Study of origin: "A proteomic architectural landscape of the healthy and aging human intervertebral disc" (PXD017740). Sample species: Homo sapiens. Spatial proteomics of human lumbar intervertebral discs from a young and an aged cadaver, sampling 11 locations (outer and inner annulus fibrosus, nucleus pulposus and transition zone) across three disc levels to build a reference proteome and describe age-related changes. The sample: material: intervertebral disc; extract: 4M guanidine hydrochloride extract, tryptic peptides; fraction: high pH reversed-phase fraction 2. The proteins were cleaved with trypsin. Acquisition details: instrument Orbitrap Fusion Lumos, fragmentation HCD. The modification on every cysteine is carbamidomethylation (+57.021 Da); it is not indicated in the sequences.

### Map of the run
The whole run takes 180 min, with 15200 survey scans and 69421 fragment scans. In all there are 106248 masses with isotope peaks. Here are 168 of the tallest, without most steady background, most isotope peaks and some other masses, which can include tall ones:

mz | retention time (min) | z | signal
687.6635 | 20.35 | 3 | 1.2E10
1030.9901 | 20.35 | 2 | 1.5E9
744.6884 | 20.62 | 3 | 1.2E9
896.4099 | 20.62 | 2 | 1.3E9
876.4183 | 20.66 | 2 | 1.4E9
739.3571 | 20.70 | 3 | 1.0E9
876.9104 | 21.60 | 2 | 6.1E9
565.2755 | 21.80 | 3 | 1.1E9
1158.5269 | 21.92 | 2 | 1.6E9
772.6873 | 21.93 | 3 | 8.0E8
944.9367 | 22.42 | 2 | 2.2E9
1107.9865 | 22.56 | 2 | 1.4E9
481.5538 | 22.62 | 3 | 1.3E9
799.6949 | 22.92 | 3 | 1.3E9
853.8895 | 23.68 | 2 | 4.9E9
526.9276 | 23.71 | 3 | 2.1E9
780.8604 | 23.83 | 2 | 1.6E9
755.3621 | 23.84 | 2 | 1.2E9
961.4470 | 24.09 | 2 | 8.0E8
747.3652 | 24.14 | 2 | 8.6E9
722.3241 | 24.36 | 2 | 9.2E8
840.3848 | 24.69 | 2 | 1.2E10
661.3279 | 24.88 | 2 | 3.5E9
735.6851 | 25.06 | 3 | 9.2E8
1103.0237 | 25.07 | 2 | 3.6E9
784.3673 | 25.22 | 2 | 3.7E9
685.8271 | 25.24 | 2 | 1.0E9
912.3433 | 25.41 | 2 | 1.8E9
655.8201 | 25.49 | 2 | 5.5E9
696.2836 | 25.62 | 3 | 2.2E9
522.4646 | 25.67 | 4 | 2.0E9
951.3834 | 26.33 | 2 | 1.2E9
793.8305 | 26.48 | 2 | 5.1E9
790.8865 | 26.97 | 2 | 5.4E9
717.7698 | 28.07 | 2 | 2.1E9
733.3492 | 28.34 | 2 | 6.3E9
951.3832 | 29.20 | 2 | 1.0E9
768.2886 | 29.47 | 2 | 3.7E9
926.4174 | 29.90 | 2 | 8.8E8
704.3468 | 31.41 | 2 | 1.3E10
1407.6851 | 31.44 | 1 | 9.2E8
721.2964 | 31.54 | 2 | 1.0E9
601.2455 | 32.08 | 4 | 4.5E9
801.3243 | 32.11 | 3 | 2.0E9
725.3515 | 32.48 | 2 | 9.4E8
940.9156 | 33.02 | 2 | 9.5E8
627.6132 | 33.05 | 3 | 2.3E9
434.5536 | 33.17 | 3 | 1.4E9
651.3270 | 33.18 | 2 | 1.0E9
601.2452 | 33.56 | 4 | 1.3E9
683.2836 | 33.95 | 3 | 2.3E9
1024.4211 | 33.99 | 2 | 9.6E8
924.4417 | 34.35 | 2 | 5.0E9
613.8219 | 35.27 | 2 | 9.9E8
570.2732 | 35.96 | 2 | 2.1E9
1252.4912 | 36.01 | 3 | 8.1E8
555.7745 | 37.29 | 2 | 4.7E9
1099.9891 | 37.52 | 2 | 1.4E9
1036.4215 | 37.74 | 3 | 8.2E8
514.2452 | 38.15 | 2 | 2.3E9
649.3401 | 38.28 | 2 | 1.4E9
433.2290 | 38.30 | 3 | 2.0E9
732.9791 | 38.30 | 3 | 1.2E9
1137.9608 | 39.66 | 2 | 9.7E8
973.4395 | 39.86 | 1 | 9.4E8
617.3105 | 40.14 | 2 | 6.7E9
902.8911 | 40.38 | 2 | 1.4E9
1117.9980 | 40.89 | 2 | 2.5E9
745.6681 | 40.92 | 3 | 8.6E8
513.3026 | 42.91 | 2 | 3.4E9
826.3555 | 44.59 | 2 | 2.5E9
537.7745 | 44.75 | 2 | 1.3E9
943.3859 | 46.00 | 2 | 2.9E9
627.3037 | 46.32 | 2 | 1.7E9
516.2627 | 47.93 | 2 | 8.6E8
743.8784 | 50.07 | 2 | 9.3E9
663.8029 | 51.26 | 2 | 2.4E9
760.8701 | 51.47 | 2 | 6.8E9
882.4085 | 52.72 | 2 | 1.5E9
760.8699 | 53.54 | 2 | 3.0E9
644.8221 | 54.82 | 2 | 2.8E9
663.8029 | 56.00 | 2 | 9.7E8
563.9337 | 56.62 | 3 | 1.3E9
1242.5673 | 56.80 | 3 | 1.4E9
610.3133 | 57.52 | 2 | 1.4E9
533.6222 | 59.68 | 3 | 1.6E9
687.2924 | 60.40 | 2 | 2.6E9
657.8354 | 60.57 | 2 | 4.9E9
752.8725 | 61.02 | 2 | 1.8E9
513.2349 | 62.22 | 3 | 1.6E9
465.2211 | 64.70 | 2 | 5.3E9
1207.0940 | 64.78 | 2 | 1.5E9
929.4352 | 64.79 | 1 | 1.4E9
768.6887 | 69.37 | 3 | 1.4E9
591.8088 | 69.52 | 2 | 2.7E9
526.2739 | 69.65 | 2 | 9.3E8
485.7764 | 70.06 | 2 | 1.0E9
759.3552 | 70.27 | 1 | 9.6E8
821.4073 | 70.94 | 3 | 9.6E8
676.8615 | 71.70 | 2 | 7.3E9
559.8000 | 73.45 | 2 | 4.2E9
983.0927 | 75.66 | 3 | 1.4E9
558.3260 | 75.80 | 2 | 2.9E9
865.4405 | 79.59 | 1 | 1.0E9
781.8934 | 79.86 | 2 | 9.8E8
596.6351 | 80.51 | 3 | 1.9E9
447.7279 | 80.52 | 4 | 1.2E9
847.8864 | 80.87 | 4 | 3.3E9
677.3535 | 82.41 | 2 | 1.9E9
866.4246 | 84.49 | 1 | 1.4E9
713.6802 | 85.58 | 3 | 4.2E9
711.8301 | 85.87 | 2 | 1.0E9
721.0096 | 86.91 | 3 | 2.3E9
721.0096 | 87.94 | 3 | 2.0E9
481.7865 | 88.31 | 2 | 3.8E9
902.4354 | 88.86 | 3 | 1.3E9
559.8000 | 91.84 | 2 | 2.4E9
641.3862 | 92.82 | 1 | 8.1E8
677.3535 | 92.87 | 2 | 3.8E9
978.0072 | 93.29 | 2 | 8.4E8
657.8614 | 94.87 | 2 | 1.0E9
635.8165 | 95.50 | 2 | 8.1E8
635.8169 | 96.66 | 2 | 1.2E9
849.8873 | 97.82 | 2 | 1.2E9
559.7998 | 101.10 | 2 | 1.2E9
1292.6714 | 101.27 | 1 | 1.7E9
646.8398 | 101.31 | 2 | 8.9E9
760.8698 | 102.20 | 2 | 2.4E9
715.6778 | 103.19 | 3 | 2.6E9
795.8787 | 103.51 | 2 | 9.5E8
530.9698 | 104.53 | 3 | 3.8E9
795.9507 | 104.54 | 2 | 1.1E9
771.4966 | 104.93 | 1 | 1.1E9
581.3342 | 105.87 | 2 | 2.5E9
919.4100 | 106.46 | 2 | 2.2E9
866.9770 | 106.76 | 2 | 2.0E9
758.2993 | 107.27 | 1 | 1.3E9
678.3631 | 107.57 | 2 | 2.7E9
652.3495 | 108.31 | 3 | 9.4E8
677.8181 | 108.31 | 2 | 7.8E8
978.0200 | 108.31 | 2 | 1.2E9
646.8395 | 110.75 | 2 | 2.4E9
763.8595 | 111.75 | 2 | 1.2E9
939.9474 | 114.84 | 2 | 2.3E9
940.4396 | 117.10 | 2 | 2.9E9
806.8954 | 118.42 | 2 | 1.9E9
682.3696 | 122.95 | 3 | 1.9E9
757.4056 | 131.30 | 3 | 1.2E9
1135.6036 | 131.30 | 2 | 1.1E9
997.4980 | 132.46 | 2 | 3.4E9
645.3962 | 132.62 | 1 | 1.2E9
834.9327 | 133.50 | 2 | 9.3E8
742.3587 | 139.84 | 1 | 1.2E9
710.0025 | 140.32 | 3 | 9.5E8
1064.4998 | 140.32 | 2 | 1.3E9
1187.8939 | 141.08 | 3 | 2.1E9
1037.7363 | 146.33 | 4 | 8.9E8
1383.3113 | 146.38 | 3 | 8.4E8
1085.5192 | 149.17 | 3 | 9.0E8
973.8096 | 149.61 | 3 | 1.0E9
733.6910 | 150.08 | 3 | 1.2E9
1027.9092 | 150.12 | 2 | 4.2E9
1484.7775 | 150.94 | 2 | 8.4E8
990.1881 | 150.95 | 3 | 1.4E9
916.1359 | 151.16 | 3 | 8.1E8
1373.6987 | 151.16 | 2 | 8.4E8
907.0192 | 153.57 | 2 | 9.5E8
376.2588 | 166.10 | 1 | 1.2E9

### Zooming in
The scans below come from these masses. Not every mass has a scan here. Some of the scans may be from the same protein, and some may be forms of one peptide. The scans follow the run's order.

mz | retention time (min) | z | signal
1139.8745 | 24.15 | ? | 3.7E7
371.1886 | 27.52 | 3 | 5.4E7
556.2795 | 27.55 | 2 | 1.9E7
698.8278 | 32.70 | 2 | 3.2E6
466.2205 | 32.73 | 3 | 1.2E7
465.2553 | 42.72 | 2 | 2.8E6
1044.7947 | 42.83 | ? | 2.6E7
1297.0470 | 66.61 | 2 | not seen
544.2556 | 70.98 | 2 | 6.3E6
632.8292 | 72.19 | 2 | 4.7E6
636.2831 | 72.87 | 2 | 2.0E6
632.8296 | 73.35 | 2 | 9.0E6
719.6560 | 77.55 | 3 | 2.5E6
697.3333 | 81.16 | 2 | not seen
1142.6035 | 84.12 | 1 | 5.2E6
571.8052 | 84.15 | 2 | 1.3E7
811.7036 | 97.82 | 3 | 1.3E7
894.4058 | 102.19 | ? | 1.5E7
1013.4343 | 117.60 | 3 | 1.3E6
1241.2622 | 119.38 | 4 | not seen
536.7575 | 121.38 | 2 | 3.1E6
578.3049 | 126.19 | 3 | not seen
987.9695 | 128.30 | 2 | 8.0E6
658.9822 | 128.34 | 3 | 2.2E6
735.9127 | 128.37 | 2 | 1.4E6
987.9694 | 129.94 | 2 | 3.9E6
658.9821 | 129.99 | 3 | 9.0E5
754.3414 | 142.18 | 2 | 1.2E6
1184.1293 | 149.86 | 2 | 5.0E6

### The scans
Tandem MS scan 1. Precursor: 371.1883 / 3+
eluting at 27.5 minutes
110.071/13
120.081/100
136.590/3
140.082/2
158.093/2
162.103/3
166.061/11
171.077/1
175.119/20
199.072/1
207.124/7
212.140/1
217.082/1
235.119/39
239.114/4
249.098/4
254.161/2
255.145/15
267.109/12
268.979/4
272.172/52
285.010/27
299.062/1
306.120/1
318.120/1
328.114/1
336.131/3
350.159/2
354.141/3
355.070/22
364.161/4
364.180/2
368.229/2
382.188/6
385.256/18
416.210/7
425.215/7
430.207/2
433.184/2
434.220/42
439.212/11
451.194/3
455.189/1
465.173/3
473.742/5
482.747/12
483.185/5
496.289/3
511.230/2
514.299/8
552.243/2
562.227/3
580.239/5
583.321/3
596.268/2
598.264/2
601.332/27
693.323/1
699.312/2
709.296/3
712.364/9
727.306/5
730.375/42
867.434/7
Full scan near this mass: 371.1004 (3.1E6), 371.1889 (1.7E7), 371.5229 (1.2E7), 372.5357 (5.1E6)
Fragment assignments:
y(1) +R	175.12
y(2) +P	272.17
y(2)++	136.59
y(3) +L	385.26
y(4) +E	514.30
y(5) +S	601.33
y(6) +E	730.38
y(7) +H	867.43
y(7)++	434.22
y(8)++ +P	482.75
b(3) +FPH	382.19
b(4) +E	511.23
b(5) +S	598.26
b(6) +E	727.31
y(1)-NH3	158.09
y(2)-H2O	254.16
y(2)-NH3	255.15
y(3)-NH3	368.23
y(4)-H2O	496.29
y(5)-H2O	583.32
y(6)-H2O	712.36
y(7)-H2O++	425.22
y(8)-H2O++	473.74
b(3)-H2O	364.18
b(6)-H2O	709.30
a(6)	699.31
int. ES-H2O	199.07
int. PH-CO	207.12
int. ES	217.08
int. PH	235.12
int. HE-CO	239.11
int. HE-H2O	249.10
int. HE	267.11
int. HES-H2O	336.13
int. HES	354.14
int. PHE	364.16
int. PHES	451.19
int. HESE	483.19
int. PHESE	580.24
int. PHESEL	693.32
imm(H)	110.07
imm(F)	120.08
Best candidate: FPHESELPR
Match confidence: firm, 99%
From: Adipocyte enhancer-binding protein 1 (AEBP1, Q8IUX7)

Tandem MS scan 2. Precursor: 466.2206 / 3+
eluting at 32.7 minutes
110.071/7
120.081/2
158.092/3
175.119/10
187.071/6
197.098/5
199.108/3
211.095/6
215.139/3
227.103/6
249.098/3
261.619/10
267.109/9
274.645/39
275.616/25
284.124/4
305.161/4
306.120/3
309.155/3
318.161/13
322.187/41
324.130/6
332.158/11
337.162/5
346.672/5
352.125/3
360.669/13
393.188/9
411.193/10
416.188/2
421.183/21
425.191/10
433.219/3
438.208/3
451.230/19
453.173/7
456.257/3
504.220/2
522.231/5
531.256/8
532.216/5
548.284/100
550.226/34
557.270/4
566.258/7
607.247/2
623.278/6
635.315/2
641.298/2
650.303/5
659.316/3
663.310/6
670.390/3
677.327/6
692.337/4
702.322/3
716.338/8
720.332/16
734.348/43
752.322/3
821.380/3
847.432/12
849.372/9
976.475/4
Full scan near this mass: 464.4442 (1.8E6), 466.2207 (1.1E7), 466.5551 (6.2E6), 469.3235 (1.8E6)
Fragment assignments:
y(1) +R	175.12
y(2) +F	322.19
y(3) +E	451.23
y(4) +P	548.28
y(4)++	274.65
y(5) +E	677.33
y(6) +G	734.35
y(7) +L	847.43
y(8) +E	976.48
y(9)++ +H	557.27
y(11)++ +GE	650.30
b(3) +PGE	284.12
b(4) +H	421.18
b(4)++	211.10
b(5) +E	550.23
b(5)++	275.62
b(6) +L	663.31
b(6)++	332.16
b(7) +G	720.33
b(7)++	360.67
b(8) +E	849.37
b(8)++	425.19
y(1)-NH3	158.09
y(2)-NH3	305.16
y(3)-H2O	433.22
y(4)-NH3	531.26
y(5)-H2O	659.32
y(6)-H2O	716.34
y(11)-H2O++	641.30
b(5)-H2O	532.22
b(7)-H2O	702.32
b(8)-H2O++	416.19
a(4)	393.19
a(5)	522.23
a(6)	635.32
a(7)	692.34
a(8)	821.38
int. GE	187.07
int. EP-CO	199.11
int. EP	227.10
int. EH-H2O	249.10
int. EH	267.11
int. GEH-H2O	306.12
int. GEH	324.13
int. GEHE	453.17
imm(H)	110.07
imm(F)	120.08
Best candidate: PGEHELGEPEFR
Match confidence: firm, 99%
From: Adipocyte enhancer-binding protein 1 (AEBP1, Q8IUX7)

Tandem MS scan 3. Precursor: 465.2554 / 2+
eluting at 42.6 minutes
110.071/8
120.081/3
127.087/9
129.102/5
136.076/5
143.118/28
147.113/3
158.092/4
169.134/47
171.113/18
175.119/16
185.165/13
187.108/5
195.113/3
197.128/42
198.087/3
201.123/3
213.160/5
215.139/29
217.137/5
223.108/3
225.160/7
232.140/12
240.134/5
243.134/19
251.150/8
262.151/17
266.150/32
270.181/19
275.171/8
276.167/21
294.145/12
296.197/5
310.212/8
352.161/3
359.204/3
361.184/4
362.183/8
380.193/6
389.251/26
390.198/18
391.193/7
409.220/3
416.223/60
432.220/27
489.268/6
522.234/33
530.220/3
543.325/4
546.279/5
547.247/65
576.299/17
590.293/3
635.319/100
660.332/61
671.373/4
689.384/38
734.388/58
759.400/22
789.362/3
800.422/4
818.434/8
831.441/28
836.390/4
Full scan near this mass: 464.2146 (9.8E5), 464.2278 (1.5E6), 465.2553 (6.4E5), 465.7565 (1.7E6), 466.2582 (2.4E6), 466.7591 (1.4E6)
Fragment assignments:
y(1) +R	175.12
y(2) +G	232.14
y(3) +E	361.18
y(4) +A	432.22
y(5) +N(deam)	547.25
y(6) +L	660.33
y(7) +V	759.40
b(2) +GL	171.11
b(3) +V	270.18
y(1)-NH3	158.09
y(5)-NH3	530.22
a(2)	143.12
Best candidate: GLVLN(deam)AEGR
Match confidence: firm, 99%
From: Fibronectin type III domain-containing protein 1 (FNDC1, Q4ZHG4)

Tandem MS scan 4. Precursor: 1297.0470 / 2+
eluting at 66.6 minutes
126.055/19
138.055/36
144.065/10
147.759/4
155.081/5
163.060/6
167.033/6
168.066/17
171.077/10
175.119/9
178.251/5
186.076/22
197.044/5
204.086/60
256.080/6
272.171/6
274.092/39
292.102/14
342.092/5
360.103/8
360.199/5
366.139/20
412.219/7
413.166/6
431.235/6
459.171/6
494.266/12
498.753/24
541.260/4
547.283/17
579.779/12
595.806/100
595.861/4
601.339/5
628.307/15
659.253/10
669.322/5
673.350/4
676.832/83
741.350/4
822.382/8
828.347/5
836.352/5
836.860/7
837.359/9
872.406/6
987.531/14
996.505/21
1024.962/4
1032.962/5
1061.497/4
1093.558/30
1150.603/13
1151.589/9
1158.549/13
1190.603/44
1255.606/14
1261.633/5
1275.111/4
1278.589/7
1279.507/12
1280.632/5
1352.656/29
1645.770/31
Fragment assignments: none made
Best candidate: no reliable match

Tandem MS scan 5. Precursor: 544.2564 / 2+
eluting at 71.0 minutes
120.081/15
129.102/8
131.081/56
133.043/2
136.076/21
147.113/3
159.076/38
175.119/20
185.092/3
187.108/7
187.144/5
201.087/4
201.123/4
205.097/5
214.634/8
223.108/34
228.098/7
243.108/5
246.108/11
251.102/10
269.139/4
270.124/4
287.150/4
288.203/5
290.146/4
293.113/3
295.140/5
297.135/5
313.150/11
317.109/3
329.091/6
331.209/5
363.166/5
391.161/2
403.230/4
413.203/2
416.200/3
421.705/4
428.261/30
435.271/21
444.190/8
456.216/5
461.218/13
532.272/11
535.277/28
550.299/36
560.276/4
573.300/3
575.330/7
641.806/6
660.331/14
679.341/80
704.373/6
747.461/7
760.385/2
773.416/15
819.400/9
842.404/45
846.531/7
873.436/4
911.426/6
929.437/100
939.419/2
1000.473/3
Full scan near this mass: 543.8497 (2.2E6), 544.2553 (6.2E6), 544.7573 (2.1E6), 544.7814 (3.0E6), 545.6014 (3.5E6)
Fragment assignments:
y(1) +R	175.12
y(2) +I	288.20
y(3) +F	435.27
y(4) +D	550.30
y(5) +E	679.34
y(6) +Y	842.40
y(6)++	421.71
y(7) +S	929.44
y(8) +A	1000.47
b(2) +SA	159.08
b(3) +S	246.11
y(7)-H2O	911.43
y(7)-H2O++	456.22
b(3)-H2O	228.10
b(4)-H2O	391.16
a(2)	131.08
int. SY-CO	223.11
int. SY	251.10
int. YE	293.11
imm(F)	120.08
imm(Y)	136.08
Best candidate: SASYEDFIR
Match confidence: firm, 99%
From: Fibronectin type III domain-containing protein 1 (FNDC1, Q4ZHG4)

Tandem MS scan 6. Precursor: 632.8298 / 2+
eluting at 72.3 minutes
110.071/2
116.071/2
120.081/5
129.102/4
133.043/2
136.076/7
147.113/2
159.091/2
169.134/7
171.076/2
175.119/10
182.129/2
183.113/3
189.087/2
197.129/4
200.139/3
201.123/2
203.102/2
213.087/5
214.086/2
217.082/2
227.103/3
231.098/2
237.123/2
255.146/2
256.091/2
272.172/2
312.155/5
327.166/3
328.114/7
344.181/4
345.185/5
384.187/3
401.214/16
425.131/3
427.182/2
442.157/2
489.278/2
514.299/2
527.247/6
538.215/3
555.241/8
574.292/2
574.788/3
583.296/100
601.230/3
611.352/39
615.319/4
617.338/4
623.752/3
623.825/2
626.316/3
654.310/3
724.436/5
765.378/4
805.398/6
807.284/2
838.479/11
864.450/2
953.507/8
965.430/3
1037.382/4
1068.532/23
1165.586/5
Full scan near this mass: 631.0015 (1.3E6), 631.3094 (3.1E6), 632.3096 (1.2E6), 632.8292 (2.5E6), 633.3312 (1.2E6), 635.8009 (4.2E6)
Fragment assignments:
y(1) +R	175.12
y(3) +PE	401.21
y(4) +I	514.30
y(5) +P	611.35
y(6) +L	724.44
y(7) +N	838.48
y(8) +N(deam)	953.51
y(9) +N(deam)	1068.53
y(10) +P	1165.59
y(10)++	583.30
b(2) +VP	197.13
b(3) +N(deam)	312.16
b(4) +N(deam)	427.18
b(6) +NL	654.31
b(8) +PI	864.45
y(3)-NH3	384.19
y(10)-H2O++	574.29
y(10)-NH3++	574.79
a(2)	169.13
a(6)	626.32
precursor-H2O++	623.83
int. PN(deam)	213.09
int. PE	227.10
int. PN(deam)N(deam)	328.11
int. PN(deam)N(deam)N	442.16
int. PN(deam)N(deam)NL	555.24
Best candidate: VPN(deam)N(deam)NLPIPER
Match confidence: firm, 99%
From: Adipocyte enhancer-binding protein 1 (AEBP1, Q8IUX7)

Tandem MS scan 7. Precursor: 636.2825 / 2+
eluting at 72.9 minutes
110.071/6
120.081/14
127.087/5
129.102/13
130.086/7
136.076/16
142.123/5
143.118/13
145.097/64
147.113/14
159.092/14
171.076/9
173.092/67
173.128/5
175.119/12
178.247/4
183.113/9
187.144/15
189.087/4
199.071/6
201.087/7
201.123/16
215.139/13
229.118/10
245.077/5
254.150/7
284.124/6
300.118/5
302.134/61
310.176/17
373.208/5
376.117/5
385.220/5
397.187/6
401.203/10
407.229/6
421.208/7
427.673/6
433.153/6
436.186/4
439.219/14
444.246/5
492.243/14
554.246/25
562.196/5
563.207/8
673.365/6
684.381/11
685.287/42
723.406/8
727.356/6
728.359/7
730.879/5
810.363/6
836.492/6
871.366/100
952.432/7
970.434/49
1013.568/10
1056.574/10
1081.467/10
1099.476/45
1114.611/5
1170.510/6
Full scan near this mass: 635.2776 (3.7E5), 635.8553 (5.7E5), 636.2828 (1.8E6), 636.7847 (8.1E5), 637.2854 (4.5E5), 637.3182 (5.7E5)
Fragment assignments:
y(1) +K	147.11
y(2) +Y	310.18
y(3) +E	439.22
y(4) +D	554.25
y(5) +M	685.29
y(6) +W	871.37
y(6)++	436.19
y(7) +V	970.43
y(8) +E	1099.48
y(9) +A	1170.51
b(2) +TA	173.09
b(3) +E	302.13
b(4) +V	401.20
y(1)-H2O	129.10
y(1)-NH3	130.09
y(3)-H2O	421.21
y(6)-NH3++	427.67
y(7)-H2O	952.43
y(8)-H2O	1081.47
b(3)-H2O	284.12
a(2)	145.10
a(4)	373.21
int. AE	201.09
int. EV-CO	201.12
int. EV	229.12
int. DE	245.08
int. MDE	376.12
int. WMD	433.15
int. WMDE	562.20
imm(Y)	136.08
imm(W)	159.09
Best candidate: TAEVWMDEYK
Match confidence: firm, 99%
From: Polypeptide N-acetylgalactosaminyltransferase 16 (GALNT16, Q8N428) (or a close relative)

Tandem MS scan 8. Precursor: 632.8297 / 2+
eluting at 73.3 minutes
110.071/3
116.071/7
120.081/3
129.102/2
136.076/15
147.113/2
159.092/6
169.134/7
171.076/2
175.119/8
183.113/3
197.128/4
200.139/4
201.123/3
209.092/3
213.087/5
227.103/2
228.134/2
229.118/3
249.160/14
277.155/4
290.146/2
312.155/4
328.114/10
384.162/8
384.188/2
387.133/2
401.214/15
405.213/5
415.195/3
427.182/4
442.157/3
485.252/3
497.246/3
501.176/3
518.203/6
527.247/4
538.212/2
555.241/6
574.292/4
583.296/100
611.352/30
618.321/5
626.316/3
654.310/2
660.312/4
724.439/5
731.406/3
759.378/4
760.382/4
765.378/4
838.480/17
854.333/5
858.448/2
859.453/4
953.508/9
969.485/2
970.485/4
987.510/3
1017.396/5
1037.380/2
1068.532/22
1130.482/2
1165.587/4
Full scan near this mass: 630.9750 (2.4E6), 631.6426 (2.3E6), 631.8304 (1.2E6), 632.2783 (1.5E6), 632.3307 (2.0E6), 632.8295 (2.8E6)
The same precursor as scan 6. The peaks in common include scan 6's y(3), y(5), y(6), y(7), y(8), y(9), y(10) and y(10)++.
Fragment assignments:
y(1) +R	175.12
y(3) +PE	401.21
y(5) +PI	611.35
y(6) +L	724.44
y(7) +N	838.48
y(8) +N(deam)	953.51
y(9) +N(deam)	1068.53
y(10) +P	1165.59
y(10)++	583.30
b(2) +VP	197.13
b(3) +N(deam)	312.16
b(4) +N(deam)	427.18
b(6) +NL	654.31
y(3)-NH3	384.19
y(10)-H2O++	574.29
a(2)	169.13
a(6)	626.32
int. NL-CO	200.14
int. PE-H2O	209.09
int. PN(deam)	213.09
int. PE	227.10
int. NL	228.13
int. PN(deam)N(deam)	328.11
int. PN(deam)N(deam)N	442.16
int. PN(deam)N(deam)NL	555.24
Best candidate: VPN(deam)N(deam)NLPIPER
Match confidence: firm, 99%
From: Adipocyte enhancer-binding protein 1 (AEBP1, Q8IUX7)

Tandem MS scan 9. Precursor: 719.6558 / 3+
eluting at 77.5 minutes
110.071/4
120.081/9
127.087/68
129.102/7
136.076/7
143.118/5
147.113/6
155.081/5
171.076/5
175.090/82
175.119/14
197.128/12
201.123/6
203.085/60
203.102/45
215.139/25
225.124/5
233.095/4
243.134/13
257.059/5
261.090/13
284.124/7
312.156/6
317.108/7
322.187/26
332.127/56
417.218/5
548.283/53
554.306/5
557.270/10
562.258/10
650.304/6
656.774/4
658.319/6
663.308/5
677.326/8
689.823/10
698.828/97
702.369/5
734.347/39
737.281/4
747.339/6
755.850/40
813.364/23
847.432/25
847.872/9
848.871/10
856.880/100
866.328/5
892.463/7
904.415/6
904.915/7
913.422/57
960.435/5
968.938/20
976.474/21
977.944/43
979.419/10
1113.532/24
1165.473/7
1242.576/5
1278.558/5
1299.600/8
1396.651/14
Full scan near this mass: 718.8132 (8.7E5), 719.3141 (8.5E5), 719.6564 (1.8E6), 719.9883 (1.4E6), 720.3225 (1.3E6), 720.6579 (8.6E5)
Relative to scan 2, this peptide measures about 760.31 Da heavier. Recurring here: that scan's y(2), y(4), y(5), y(6), y(7), y(8), y(9)++ and y(11)++.
Fragment assignments:
y(1) +R	175.12
y(2) +F	322.19
y(4) +PE	548.28
y(5) +E	677.33
y(6) +G	734.35
y(7) +L	847.43
y(8) +E	976.47
y(9) +H	1113.53
y(9)++	557.27
y(10) +E	1242.58
y(11) +G	1299.60
y(11)++	650.30
y(12) +P	1396.65
y(12)++	698.83
y(13)++ +N	755.85
y(14)++ +D	813.36
y(15)++ +S	856.88
y(16)++ +I	913.42
y(17)++ +E	977.94
b(2) +AM	203.09
b(3) +E	332.13
y(12)-H2O++	689.82
y(13)-NH3++	747.34
y(15)-H2O++	847.87
y(16)-H2O++	904.42
y(16)-NH3++	904.92
y(17)-H2O++	968.94
a(2)	175.09
int. PG-CO	127.09
int. PG	155.08
int. IS	201.12
int. EI-CO	215.14
int. EI-H2O	225.12
int. ME-CO	233.10
int. EI	243.13
int. ME	261.09
int. PGE	284.12
int. SDN	317.11
int. PGEHEL	663.31
imm(H)	110.07
imm(F)	120.08
Best candidate: AMEISDNPGEHELGEPEFR
Match confidence: firm, 99%
From: Adipocyte enhancer-binding protein 1 (AEBP1, Q8IUX7)

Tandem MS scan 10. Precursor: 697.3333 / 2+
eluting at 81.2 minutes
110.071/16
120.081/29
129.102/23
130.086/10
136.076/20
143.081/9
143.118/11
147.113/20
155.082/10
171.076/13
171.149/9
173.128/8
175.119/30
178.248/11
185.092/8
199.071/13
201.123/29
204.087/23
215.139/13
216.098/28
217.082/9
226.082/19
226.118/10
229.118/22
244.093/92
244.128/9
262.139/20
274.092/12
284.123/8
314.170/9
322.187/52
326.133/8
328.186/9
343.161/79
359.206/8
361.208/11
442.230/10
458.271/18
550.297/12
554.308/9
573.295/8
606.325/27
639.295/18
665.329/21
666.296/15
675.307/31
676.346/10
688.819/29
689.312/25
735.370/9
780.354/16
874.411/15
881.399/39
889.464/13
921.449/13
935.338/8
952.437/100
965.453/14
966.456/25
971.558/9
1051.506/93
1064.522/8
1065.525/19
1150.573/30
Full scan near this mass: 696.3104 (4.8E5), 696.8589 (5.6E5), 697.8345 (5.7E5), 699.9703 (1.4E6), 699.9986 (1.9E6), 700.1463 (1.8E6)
Fragment assignments:
y(1) +R	175.12
y(2) +F	322.19
y(4) +LD	550.30
y(5) +D	665.33
y(6) +D	780.35
y(7) +T	881.40
y(8) +A	952.44
y(9) +V	1051.51
y(10) +V	1150.57
b(2) +NE	244.09
b(3) +V	343.16
b(4) +V	442.23
b(2)-H2O	226.08
b(3)-NH3	326.13
a(2)	216.10
precursor-NH3++	688.82
int. TD-H2O	199.07
int. EV-CO	201.12
int. TD	217.08
int. EV	229.12
int. EVV	328.19
imm(F)	120.08
Best candidate: NEVVATDDLDFR
Match confidence: firm, 99%
From: Adipocyte enhancer-binding protein 1 (AEBP1, Q8IUX7)

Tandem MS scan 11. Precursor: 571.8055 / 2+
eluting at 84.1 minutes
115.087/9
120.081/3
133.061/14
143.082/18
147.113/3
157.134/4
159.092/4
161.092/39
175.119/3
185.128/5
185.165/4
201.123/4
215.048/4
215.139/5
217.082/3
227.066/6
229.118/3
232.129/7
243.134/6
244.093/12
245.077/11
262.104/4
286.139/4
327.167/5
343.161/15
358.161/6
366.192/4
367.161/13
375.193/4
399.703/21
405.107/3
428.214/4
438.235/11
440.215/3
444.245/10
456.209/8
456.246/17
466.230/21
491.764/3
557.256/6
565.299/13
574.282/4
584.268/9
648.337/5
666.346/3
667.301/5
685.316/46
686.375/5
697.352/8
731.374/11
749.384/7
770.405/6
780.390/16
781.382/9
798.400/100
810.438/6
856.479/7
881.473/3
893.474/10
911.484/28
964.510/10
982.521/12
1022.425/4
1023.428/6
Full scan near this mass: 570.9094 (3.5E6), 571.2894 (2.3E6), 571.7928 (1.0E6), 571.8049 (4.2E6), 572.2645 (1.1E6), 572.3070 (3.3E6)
Fragment assignments:
y(2) +AA	161.09
y(3) +A	232.13
b(4)	428.21
b(5) +E	557.26
b(6) +Q	685.32
b(7) +L	798.40
b(8) +L	911.48
b(9) +A	982.52
y(2)-H2O	143.08
b(6)-H2O	667.30
b(7)-H2O	780.39
b(8)-H2O	893.47
b(9)-H2O	964.51
a(7)	770.41
int. LA-CO	157.13
int. LA	185.13
int. PTQ	327.17
int. PTQE	456.21
int. PTQEQ	584.27
int. PTQEQL	697.35
Best candidate: TPTQEQLLAAA
Match confidence: firm, 98%
From: Adipocyte enhancer-binding protein 1 (AEBP1, Q8IUX7)

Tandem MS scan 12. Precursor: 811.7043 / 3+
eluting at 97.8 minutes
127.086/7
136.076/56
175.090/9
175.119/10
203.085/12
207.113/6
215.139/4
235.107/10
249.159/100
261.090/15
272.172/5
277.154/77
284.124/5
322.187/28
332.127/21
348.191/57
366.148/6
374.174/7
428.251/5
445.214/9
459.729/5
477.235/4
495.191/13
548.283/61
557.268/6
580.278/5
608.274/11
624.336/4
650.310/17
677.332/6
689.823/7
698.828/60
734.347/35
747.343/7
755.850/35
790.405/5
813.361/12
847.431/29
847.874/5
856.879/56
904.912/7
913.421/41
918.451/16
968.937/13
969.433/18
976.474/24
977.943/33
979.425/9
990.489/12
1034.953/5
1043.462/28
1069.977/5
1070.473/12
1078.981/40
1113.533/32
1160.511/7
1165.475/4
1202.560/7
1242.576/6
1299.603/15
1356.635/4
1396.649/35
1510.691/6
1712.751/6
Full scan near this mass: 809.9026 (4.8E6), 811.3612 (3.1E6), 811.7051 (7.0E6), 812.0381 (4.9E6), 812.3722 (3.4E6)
Relative to scan 9, the neutral mass is about 276.15 Da heavier. Recurring here: scan 9's y(11), y(12), y(12)++, y(13)++, y(14)++, y(15)++, y(16)++ and y(17)++. Moved by the same mass: that scan's b(3) to 608.27 (b(5) here).
Fragment assignments:
y(1) +R	175.12
y(2) +F	322.19
y(4) +PE	548.28
y(5) +E	677.33
y(6) +G	734.35
y(7) +L	847.43
y(8) +E	976.47
y(9) +H	1113.53
y(9)++	557.27
y(10) +E	1242.58
y(11) +G	1299.60
y(12) +P	1396.65
y(12)++	698.83
y(13) +N	1510.69
y(13)++	755.85
y(14)++ +D	813.36
y(15) +S	1712.75
y(15)++	856.88
y(16)++ +I	913.42
y(17)++ +E	977.94
y(18)++ +M	1043.46
y(19)++ +A	1078.98
y(20)++ +Y	1160.51
b(2) +IY	277.15
b(3) +A	348.19
b(5) +ME	608.27
y(12)-H2O++	689.82
y(13)-NH3++	747.34
y(15)-H2O++	847.87
y(16)-NH3++	904.91
y(17)-H2O++	968.94
y(17)-NH3++	969.43
y(18)-NH3++	1034.95
y(19)-H2O++	1069.98
y(19)-NH3++	1070.47
a(2)	249.16
a(5)	580.28
int. AM-CO	175.09
int. AM	203.09
int. YA-CO	207.11
int. YA	235.11
int. ME	261.09
int. PGE	284.12
int. AME	332.13
int. YAM	366.15
int. MEI	374.17
int. AMEI	445.21
int. YAME	495.19
imm(Y)	136.08
Best candidate: IYAMEISDNPGEHELGEPEFR
Match confidence: firm, 99%
From: Adipocyte enhancer-binding protein 1 (AEBP1, Q8IUX7)

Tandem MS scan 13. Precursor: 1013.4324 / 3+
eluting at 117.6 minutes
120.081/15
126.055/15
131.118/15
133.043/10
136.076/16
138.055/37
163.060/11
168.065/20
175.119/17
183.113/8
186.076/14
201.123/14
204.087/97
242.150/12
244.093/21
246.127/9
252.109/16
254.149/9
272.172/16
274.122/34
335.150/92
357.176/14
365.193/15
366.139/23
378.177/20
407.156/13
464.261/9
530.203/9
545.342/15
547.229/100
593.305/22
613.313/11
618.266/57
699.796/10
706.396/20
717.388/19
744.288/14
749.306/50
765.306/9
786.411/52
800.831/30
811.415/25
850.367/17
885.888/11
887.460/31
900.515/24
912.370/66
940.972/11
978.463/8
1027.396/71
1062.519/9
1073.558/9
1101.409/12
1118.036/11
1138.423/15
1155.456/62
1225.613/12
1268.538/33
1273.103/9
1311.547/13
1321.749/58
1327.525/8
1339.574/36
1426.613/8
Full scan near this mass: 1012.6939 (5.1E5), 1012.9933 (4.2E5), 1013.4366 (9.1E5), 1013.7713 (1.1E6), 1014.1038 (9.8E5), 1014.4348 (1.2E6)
Fragment assignments:
y(1) +R	175.12
y(2) +C	335.15
y(4) +PD	547.23
y(5) +A	618.27
y(6) +M	749.31
y(7) +Y	912.37
y(8) +D	1027.40
y(9) +Q	1155.46
y(10) +L	1268.54
y(11) +A	1339.57
b(2) +LC	274.12
b(9)	1101.41
b(11) +PI	1311.55
b(12)++ +S	699.80
b(13)++ +M	765.31
b(14)++ +A	800.83
b(15)++ +V	850.37
b(16)++ +A	885.89
y(4)-NH3	530.20
y(9)-NH3	1138.42
a(2)	246.13
int. IS-H2O	183.11
int. IS	201.12
int. LQ	242.15
int. DQ	244.09
int. LQD	357.18
int. QDY	407.16
imm(C(cam))	133.04
imm(Y)	136.08
Best candidate: LCADQECSHPISMAVALQDYMAPDCR
Match confidence: firm, 99%
From: Melanoma-derived growth regulatory protein (MIA, Q16674)

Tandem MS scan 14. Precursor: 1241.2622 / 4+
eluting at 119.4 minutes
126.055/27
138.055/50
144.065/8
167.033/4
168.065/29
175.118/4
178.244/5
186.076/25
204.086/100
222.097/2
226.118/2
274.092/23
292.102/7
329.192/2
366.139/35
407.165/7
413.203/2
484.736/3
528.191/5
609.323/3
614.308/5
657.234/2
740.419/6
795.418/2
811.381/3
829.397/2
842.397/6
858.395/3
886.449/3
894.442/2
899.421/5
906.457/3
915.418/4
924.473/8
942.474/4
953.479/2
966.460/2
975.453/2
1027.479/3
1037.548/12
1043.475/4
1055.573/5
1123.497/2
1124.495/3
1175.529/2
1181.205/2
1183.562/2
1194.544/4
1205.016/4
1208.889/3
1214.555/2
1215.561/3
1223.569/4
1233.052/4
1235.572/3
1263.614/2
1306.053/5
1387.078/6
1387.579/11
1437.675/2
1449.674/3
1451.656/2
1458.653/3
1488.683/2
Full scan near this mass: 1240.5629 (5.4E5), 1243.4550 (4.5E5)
Fragment assignments: none made
Best candidate: unknown

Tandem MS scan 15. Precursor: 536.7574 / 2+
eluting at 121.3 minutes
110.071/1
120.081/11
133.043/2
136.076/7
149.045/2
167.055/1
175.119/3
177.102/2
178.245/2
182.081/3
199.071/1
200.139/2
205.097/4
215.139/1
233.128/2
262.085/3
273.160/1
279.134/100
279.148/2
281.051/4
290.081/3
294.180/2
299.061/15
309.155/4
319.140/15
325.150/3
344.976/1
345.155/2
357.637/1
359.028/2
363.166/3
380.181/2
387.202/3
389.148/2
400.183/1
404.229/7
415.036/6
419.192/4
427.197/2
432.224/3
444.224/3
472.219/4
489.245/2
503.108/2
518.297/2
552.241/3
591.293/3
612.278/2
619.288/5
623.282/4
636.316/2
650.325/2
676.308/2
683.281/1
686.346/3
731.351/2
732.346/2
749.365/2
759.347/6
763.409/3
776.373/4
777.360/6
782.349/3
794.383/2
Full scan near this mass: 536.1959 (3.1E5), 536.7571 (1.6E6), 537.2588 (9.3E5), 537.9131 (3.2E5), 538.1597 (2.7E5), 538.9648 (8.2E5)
Fragment assignments:
y(1) +Y	182.08
y(2) +P	279.13
y(3) +T	380.18
b(2) +FG	205.10
b(3) +N	319.14
b(4) +I	432.22
b(5) +G	489.25
b(6) +F	636.32
b(8) +GT	794.38
y(4)-H2O	419.19
y(6)-H2O	623.28
b(5)-NH3	472.22
b(6)-NH3	619.29
b(7)-NH3	676.31
b(8)-H2O	776.37
b(8)-NH3	777.36
a(2)	177.10
a(4)	404.23
int. GFGT	363.17
imm(F)	120.08
imm(Y)	136.08
Best candidate: FGNIGFGTPY
Match confidence: firm, 99%
From: Fibronectin type III domain-containing protein 1 (FNDC1, Q4ZHG4)

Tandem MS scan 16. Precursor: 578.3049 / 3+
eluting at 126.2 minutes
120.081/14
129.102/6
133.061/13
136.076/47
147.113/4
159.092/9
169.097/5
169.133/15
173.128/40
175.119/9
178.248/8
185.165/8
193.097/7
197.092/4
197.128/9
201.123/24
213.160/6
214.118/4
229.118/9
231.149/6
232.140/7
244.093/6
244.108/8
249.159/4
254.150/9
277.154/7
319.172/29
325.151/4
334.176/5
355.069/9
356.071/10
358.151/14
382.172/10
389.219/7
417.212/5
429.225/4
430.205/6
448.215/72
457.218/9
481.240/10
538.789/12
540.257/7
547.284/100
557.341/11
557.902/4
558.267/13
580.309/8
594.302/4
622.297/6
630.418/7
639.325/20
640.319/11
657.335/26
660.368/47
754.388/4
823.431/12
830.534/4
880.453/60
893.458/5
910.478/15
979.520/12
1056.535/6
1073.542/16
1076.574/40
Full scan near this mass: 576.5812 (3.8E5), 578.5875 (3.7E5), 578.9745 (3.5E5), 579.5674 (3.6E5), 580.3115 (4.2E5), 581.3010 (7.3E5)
Fragment assignments:
y(1) +R	175.12
y(2) +G	232.14
y(3) +S	319.17
y(4) +E	448.22
y(5) +V	547.28
y(6) +L	660.37
y(7) +Y	823.43
y(8) +G	880.45
y(9) +V	979.52
y(10) +P	1076.57
y(10)++	538.79
b(2) +TV	201.12
b(5) +GWN	558.27
b(6) +V	657.34
b(7) +P	754.39
b(9) +VG	910.48
b(10) +Y	1073.54
y(4)-H2O	430.21
b(5)-H2O	540.26
b(6)-H2O	639.33
b(9)-NH3	893.46
a(2)	173.13
int. VP-CO	169.13
int. LV-CO	185.17
int. VP	197.13
int. LV	213.16
int. NV	214.12
int. VE	229.12
int. GW	244.11
int. YL-CO	249.16
int. PVG	254.15
int. YL	277.15
int. GYL	334.18
int. GWN	358.15
int. PVGY	417.21
int. VGWN	457.22
imm(Y)	136.08
imm(W)	159.09
Best candidate: TVGWNVPVGYLVESGR
Match confidence: firm, 99%
From: Melanotransferrin (MELTF, P08582)

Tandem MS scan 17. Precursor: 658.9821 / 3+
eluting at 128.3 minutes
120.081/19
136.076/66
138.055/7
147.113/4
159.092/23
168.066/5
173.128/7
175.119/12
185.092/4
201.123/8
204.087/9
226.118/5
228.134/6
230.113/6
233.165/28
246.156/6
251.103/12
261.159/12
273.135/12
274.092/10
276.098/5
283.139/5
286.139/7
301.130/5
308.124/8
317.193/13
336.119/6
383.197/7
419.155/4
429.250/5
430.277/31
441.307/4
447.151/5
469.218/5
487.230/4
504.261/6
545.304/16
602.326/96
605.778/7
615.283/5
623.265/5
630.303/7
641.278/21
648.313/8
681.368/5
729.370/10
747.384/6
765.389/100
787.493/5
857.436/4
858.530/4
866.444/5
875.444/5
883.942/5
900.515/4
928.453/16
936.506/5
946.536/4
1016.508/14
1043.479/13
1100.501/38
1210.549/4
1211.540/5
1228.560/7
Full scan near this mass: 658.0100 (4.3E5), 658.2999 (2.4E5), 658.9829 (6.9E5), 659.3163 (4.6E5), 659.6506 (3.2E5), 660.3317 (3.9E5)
Fragment assignments:
y(1) +R	175.12
y(2) +A	246.16
y(3) +A	317.19
y(4) +L	430.28
y(5) +D	545.30
y(6) +G	602.33
y(7) +Y	765.39
y(7)++	383.20
y(8) +Y	928.45
y(9) +D	1043.48
y(10) +G	1100.50
y(11) +Q	1228.56
b(2) +LF	261.16
b(4) +WG	504.26
b(6) +GS	648.31
b(7) +V	747.38
b(8) +Q	875.44
b(11) +GDY	1210.55
y(11)-NH3	1211.54
y(11)-H2O++	605.78
b(6)-H2O	630.30
b(7)-H2O	729.37
b(8)-H2O	857.44
a(2)	233.17
int. VQ	228.13
int. GDL	286.14
int. WGG	301.13
int. GDY	336.12
imm(F)	120.08
imm(Y)	136.08
imm(W)	159.09
Best candidate: LFWGGSVQGDYYGDLAAR
Match confidence: firm, 99%
From: Melanoma-derived growth regulatory protein (MIA, Q16674)

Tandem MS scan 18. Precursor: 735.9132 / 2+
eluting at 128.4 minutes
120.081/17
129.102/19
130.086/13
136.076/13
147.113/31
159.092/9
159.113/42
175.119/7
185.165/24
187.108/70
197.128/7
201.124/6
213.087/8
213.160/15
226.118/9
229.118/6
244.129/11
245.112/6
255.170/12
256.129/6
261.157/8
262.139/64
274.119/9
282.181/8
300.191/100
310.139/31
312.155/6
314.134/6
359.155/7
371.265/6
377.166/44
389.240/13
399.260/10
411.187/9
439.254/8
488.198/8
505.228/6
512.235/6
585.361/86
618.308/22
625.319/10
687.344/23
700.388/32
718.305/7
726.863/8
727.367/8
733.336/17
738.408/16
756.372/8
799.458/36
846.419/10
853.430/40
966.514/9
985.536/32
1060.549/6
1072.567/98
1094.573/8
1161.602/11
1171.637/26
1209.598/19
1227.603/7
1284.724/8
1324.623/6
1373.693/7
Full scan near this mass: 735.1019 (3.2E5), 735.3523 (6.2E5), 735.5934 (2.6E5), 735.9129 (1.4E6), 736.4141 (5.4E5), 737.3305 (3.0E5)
Fragment assignments:
y(1) +K	147.11
y(3) +LE	389.24
y(5) +PV	585.36
y(6) +D	700.39
y(7) +V	799.46
y(8) +W	985.54
y(9) +S	1072.57
y(10) +V	1171.64
y(11) +L	1284.72
b(2) +SV	187.11
b(3) +L	300.19
b(4) +V	399.26
y(1)-H2O	129.10
y(1)-NH3	130.09
b(3)-H2O	282.18
a(2)	159.11
a(4)	371.27
int. VL-CO	185.17
int. PV	197.13
int. DP	213.09
int. VL	213.16
int. SW	274.12
int. VDP	312.16
int. PVLE	439.25
imm(W)	159.09
Best candidate: SVLVSWVDPVLEK
Match confidence: firm, 99%
From: Fibronectin type III domain-containing protein 1 (FNDC1, Q4ZHG4)

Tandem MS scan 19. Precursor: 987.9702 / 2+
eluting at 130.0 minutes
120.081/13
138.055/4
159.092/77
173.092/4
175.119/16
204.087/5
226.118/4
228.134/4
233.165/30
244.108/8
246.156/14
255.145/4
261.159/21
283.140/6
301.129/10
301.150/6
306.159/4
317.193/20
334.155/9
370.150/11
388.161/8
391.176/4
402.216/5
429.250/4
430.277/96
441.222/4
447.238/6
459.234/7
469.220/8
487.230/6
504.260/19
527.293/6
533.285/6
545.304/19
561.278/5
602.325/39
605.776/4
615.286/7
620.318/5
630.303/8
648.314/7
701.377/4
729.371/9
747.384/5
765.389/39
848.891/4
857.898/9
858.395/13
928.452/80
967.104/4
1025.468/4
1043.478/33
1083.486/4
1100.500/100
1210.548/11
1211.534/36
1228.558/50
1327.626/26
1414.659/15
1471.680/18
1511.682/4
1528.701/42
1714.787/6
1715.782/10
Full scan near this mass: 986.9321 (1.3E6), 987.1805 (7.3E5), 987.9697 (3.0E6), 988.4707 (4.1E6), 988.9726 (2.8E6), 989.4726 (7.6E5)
Same neutral mass as scan 17, in a different charge state, but 2 min later. Shared peaks include scan 17's y(4), y(5), y(6), y(7), y(8), y(9), y(10) and y(11).
Fragment assignments:
y(1) +R	175.12
y(2) +A	246.16
y(3) +A	317.19
y(4) +L	430.28
y(5) +D	545.30
y(6) +G	602.33
y(7) +Y	765.39
y(8) +Y	928.45
y(9) +D	1043.48
y(10) +G	1100.50
y(11) +Q	1228.56
y(12) +V	1327.63
y(13) +S	1414.66
y(14) +G	1471.68
y(15) +G	1528.70
y(16) +W	1714.79
y(16)++	857.90
b(2) +LF	261.16
b(3) +W	447.24
b(4) +G	504.26
b(5) +G	561.28
b(6) +S	648.31
b(7) +V	747.38
b(11)	1210.55
y(5)-H2O	527.29
y(9)-H2O	1025.47
y(11)-NH3	1211.53
y(11)-H2O++	605.78
y(15)-NH3	1511.68
y(16)-H2O++	848.89
b(6)-H2O	630.30
b(7)-H2O	729.37
a(2)	233.17
a(5)	533.29
a(6)	620.32
int. VQ	228.13
int. WG	244.11
int. WGG	301.13
int. GGSV	301.15
int. FW-CO	306.16
int. FW	334.16
int. WGGS	388.16
int. FWG	391.18
imm(F)	120.08
imm(W)	159.09
y(16)++ M+1	858.40
y(16) M+1	1715.78
Best candidate: LFWGGSVQGDYYGDLAAR
Match confidence: firm, 99%
From: Melanoma-derived growth regulatory protein (MIA, Q16674)

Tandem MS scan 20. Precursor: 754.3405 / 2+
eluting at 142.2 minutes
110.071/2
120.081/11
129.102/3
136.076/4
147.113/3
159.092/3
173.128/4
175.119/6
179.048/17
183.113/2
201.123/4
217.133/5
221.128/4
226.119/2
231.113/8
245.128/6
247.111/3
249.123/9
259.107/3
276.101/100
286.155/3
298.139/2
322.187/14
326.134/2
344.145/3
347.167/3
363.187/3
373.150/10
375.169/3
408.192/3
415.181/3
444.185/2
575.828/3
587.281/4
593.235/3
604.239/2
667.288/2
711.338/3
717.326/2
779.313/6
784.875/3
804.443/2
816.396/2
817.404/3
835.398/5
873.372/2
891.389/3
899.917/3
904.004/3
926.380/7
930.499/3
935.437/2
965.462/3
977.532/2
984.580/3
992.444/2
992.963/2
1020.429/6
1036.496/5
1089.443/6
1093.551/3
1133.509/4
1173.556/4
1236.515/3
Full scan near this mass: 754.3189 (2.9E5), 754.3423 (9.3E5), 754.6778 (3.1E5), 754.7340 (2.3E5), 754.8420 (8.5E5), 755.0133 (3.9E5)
Fragment assignments:
y(1) +C	179.05
y(2) +P	276.10
y(3) +V	375.17
y(7)	817.40
b(2) +VW	286.16
b(8)	891.39
b(9) +E	1020.43
b(10) +I	1133.51
b(8)-H2O	873.37
int. SL-CO	173.13
int. SL-H2O	183.11
int. SL	201.12
imm(W)	159.09
Best candidate: VWMCGGSLEIVPC
Match confidence: firm, 99%
From: Polypeptide N-acetylgalactosaminyltransferase 16 (GALNT16, Q8N428) (or a close relative)

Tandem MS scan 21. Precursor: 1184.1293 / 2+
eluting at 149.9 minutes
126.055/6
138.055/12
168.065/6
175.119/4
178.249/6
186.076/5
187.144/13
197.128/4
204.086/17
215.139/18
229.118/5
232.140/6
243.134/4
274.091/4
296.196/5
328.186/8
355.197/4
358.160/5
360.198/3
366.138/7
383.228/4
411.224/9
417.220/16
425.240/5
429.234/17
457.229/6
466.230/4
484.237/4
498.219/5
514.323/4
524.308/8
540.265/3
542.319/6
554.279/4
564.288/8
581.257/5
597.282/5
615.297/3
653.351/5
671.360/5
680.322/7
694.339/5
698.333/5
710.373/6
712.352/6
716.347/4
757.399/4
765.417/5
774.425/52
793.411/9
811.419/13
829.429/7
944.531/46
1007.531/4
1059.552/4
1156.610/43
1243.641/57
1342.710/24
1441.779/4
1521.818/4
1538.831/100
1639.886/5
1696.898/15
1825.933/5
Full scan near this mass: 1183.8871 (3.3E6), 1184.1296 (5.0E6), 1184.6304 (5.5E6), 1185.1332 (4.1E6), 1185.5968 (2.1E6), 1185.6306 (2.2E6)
Fragment assignments:
y(1) +R	175.12
y(2) +G	232.14
y(3) +Q	360.20
y(4) +G	417.22
y(5) +F	564.29
y(7) +PL	774.43
y(9) +GL	944.53
y(10) +D	1059.55
y(11) +P	1156.61
y(12) +S	1243.64
y(13) +V	1342.71
y(14) +V	1441.78
y(15) +P	1538.83
y(16) +T	1639.89
y(17) +G	1696.90
y(18) +E	1825.93
b(2) +TI	215.14
b(4) +VD	429.23
b(5) +L	542.32
b(6) +E	671.36
b(8) +GT	829.43
y(7)-NH3	757.40
b(2)-H2O	197.13
b(3)-H2O	296.20
b(4)-H2O	411.22
b(5)-H2O	524.31
b(6)-H2O	653.35
b(7)-H2O	710.37
b(8)-H2O	811.42
b(10)-H2O	1007.53
a(2)	187.14
a(5)	514.32
int. DL	229.12
int. LE	243.13
int. IVD	328.19
int. GTPV	355.20
int. DLE	358.16
int. PVVS	383.23
int. VDLE	457.23
Best candidate: TIVDLEGTPVVSPDGLPLFGQGR
Match confidence: firm, 99%
From: Fibronectin type III domain-containing protein 1 (FNDC1, Q4ZHG4)

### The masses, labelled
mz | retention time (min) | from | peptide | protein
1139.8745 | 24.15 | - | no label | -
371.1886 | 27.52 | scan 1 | FPHESELPR | AEBP1
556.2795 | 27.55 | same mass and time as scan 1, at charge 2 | FPHESELPR | AEBP1
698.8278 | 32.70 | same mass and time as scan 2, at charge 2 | PGEHELGEPEFR | AEBP1
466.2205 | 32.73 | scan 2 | PGEHELGEPEFR | AEBP1
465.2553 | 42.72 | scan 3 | GLVLN(deam)AEGR | FNDC1
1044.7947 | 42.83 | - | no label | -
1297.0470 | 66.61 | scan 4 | no label | -
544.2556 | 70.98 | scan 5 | SASYEDFIR | FNDC1
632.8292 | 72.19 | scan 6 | VPN(deam)N(deam)NLPIPER | AEBP1
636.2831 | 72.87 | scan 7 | TAEVWMDEYK | GALNT16 (or a close relative)
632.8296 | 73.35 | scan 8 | VPN(deam)N(deam)NLPIPER | AEBP1
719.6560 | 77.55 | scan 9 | AMEISDNPGEHELGEPEFR | AEBP1
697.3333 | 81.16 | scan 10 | NEVVATDDLDFR | AEBP1
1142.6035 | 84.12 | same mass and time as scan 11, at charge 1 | TPTQEQLLAAA | AEBP1
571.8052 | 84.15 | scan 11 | TPTQEQLLAAA | AEBP1
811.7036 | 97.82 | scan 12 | IYAMEISDNPGEHELGEPEFR | AEBP1
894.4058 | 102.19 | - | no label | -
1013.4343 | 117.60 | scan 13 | LCADQECSHPISMAVALQDYMAPDCR | MIA
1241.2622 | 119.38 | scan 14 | no label | -
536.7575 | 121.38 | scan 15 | FGNIGFGTPY | FNDC1
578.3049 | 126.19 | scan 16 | TVGWNVPVGYLVESGR | MELTF
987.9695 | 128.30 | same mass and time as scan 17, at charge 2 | LFWGGSVQGDYYGDLAAR | MIA
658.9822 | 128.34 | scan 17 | LFWGGSVQGDYYGDLAAR | MIA
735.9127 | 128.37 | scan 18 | SVLVSWVDPVLEK | FNDC1
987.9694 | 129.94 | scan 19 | LFWGGSVQGDYYGDLAAR | MIA
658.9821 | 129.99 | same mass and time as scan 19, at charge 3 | LFWGGSVQGDYYGDLAAR | MIA
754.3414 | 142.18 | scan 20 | VWMCGGSLEIVPC | GALNT16 (or a close relative)
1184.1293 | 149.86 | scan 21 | TIVDLEGTPVVSPDGLPLFGQGR | FNDC1

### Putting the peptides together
- Scans 1, 2, 6, 8, 9, 10, 11 and 12: 7 peptides of Adipocyte enhancer-binding protein 1 (AEBP1, Q8IUX7). These scans cover residues 552-563, 599-619, 722-732, 778-788 and 880-888 of its 1158 residues.
- Scans 3, 5, 15, 18 and 21: 5 peptides of Fibronectin type III domain-containing protein 1 (FNDC1, Q4ZHG4). These scans cover residues 275-287, 1363-1371, 1391-1413, 1694-1702 and 1869-1878 of its 1894 residues.
- Scans 7 and 20: 2 peptides of Polypeptide N-acetylgalactosaminyltransferase 16 (GALNT16, Q8N428). These scans cover residues 328-340 and 370-379 of its 558 residues. Each could also come from a close relative.
- Scans 13, 17 and 19: 2 peptides of Melanoma-derived growth regulatory protein (MIA, Q16674). These scans cover residues 35-60 and 82-99 of its 131 residues.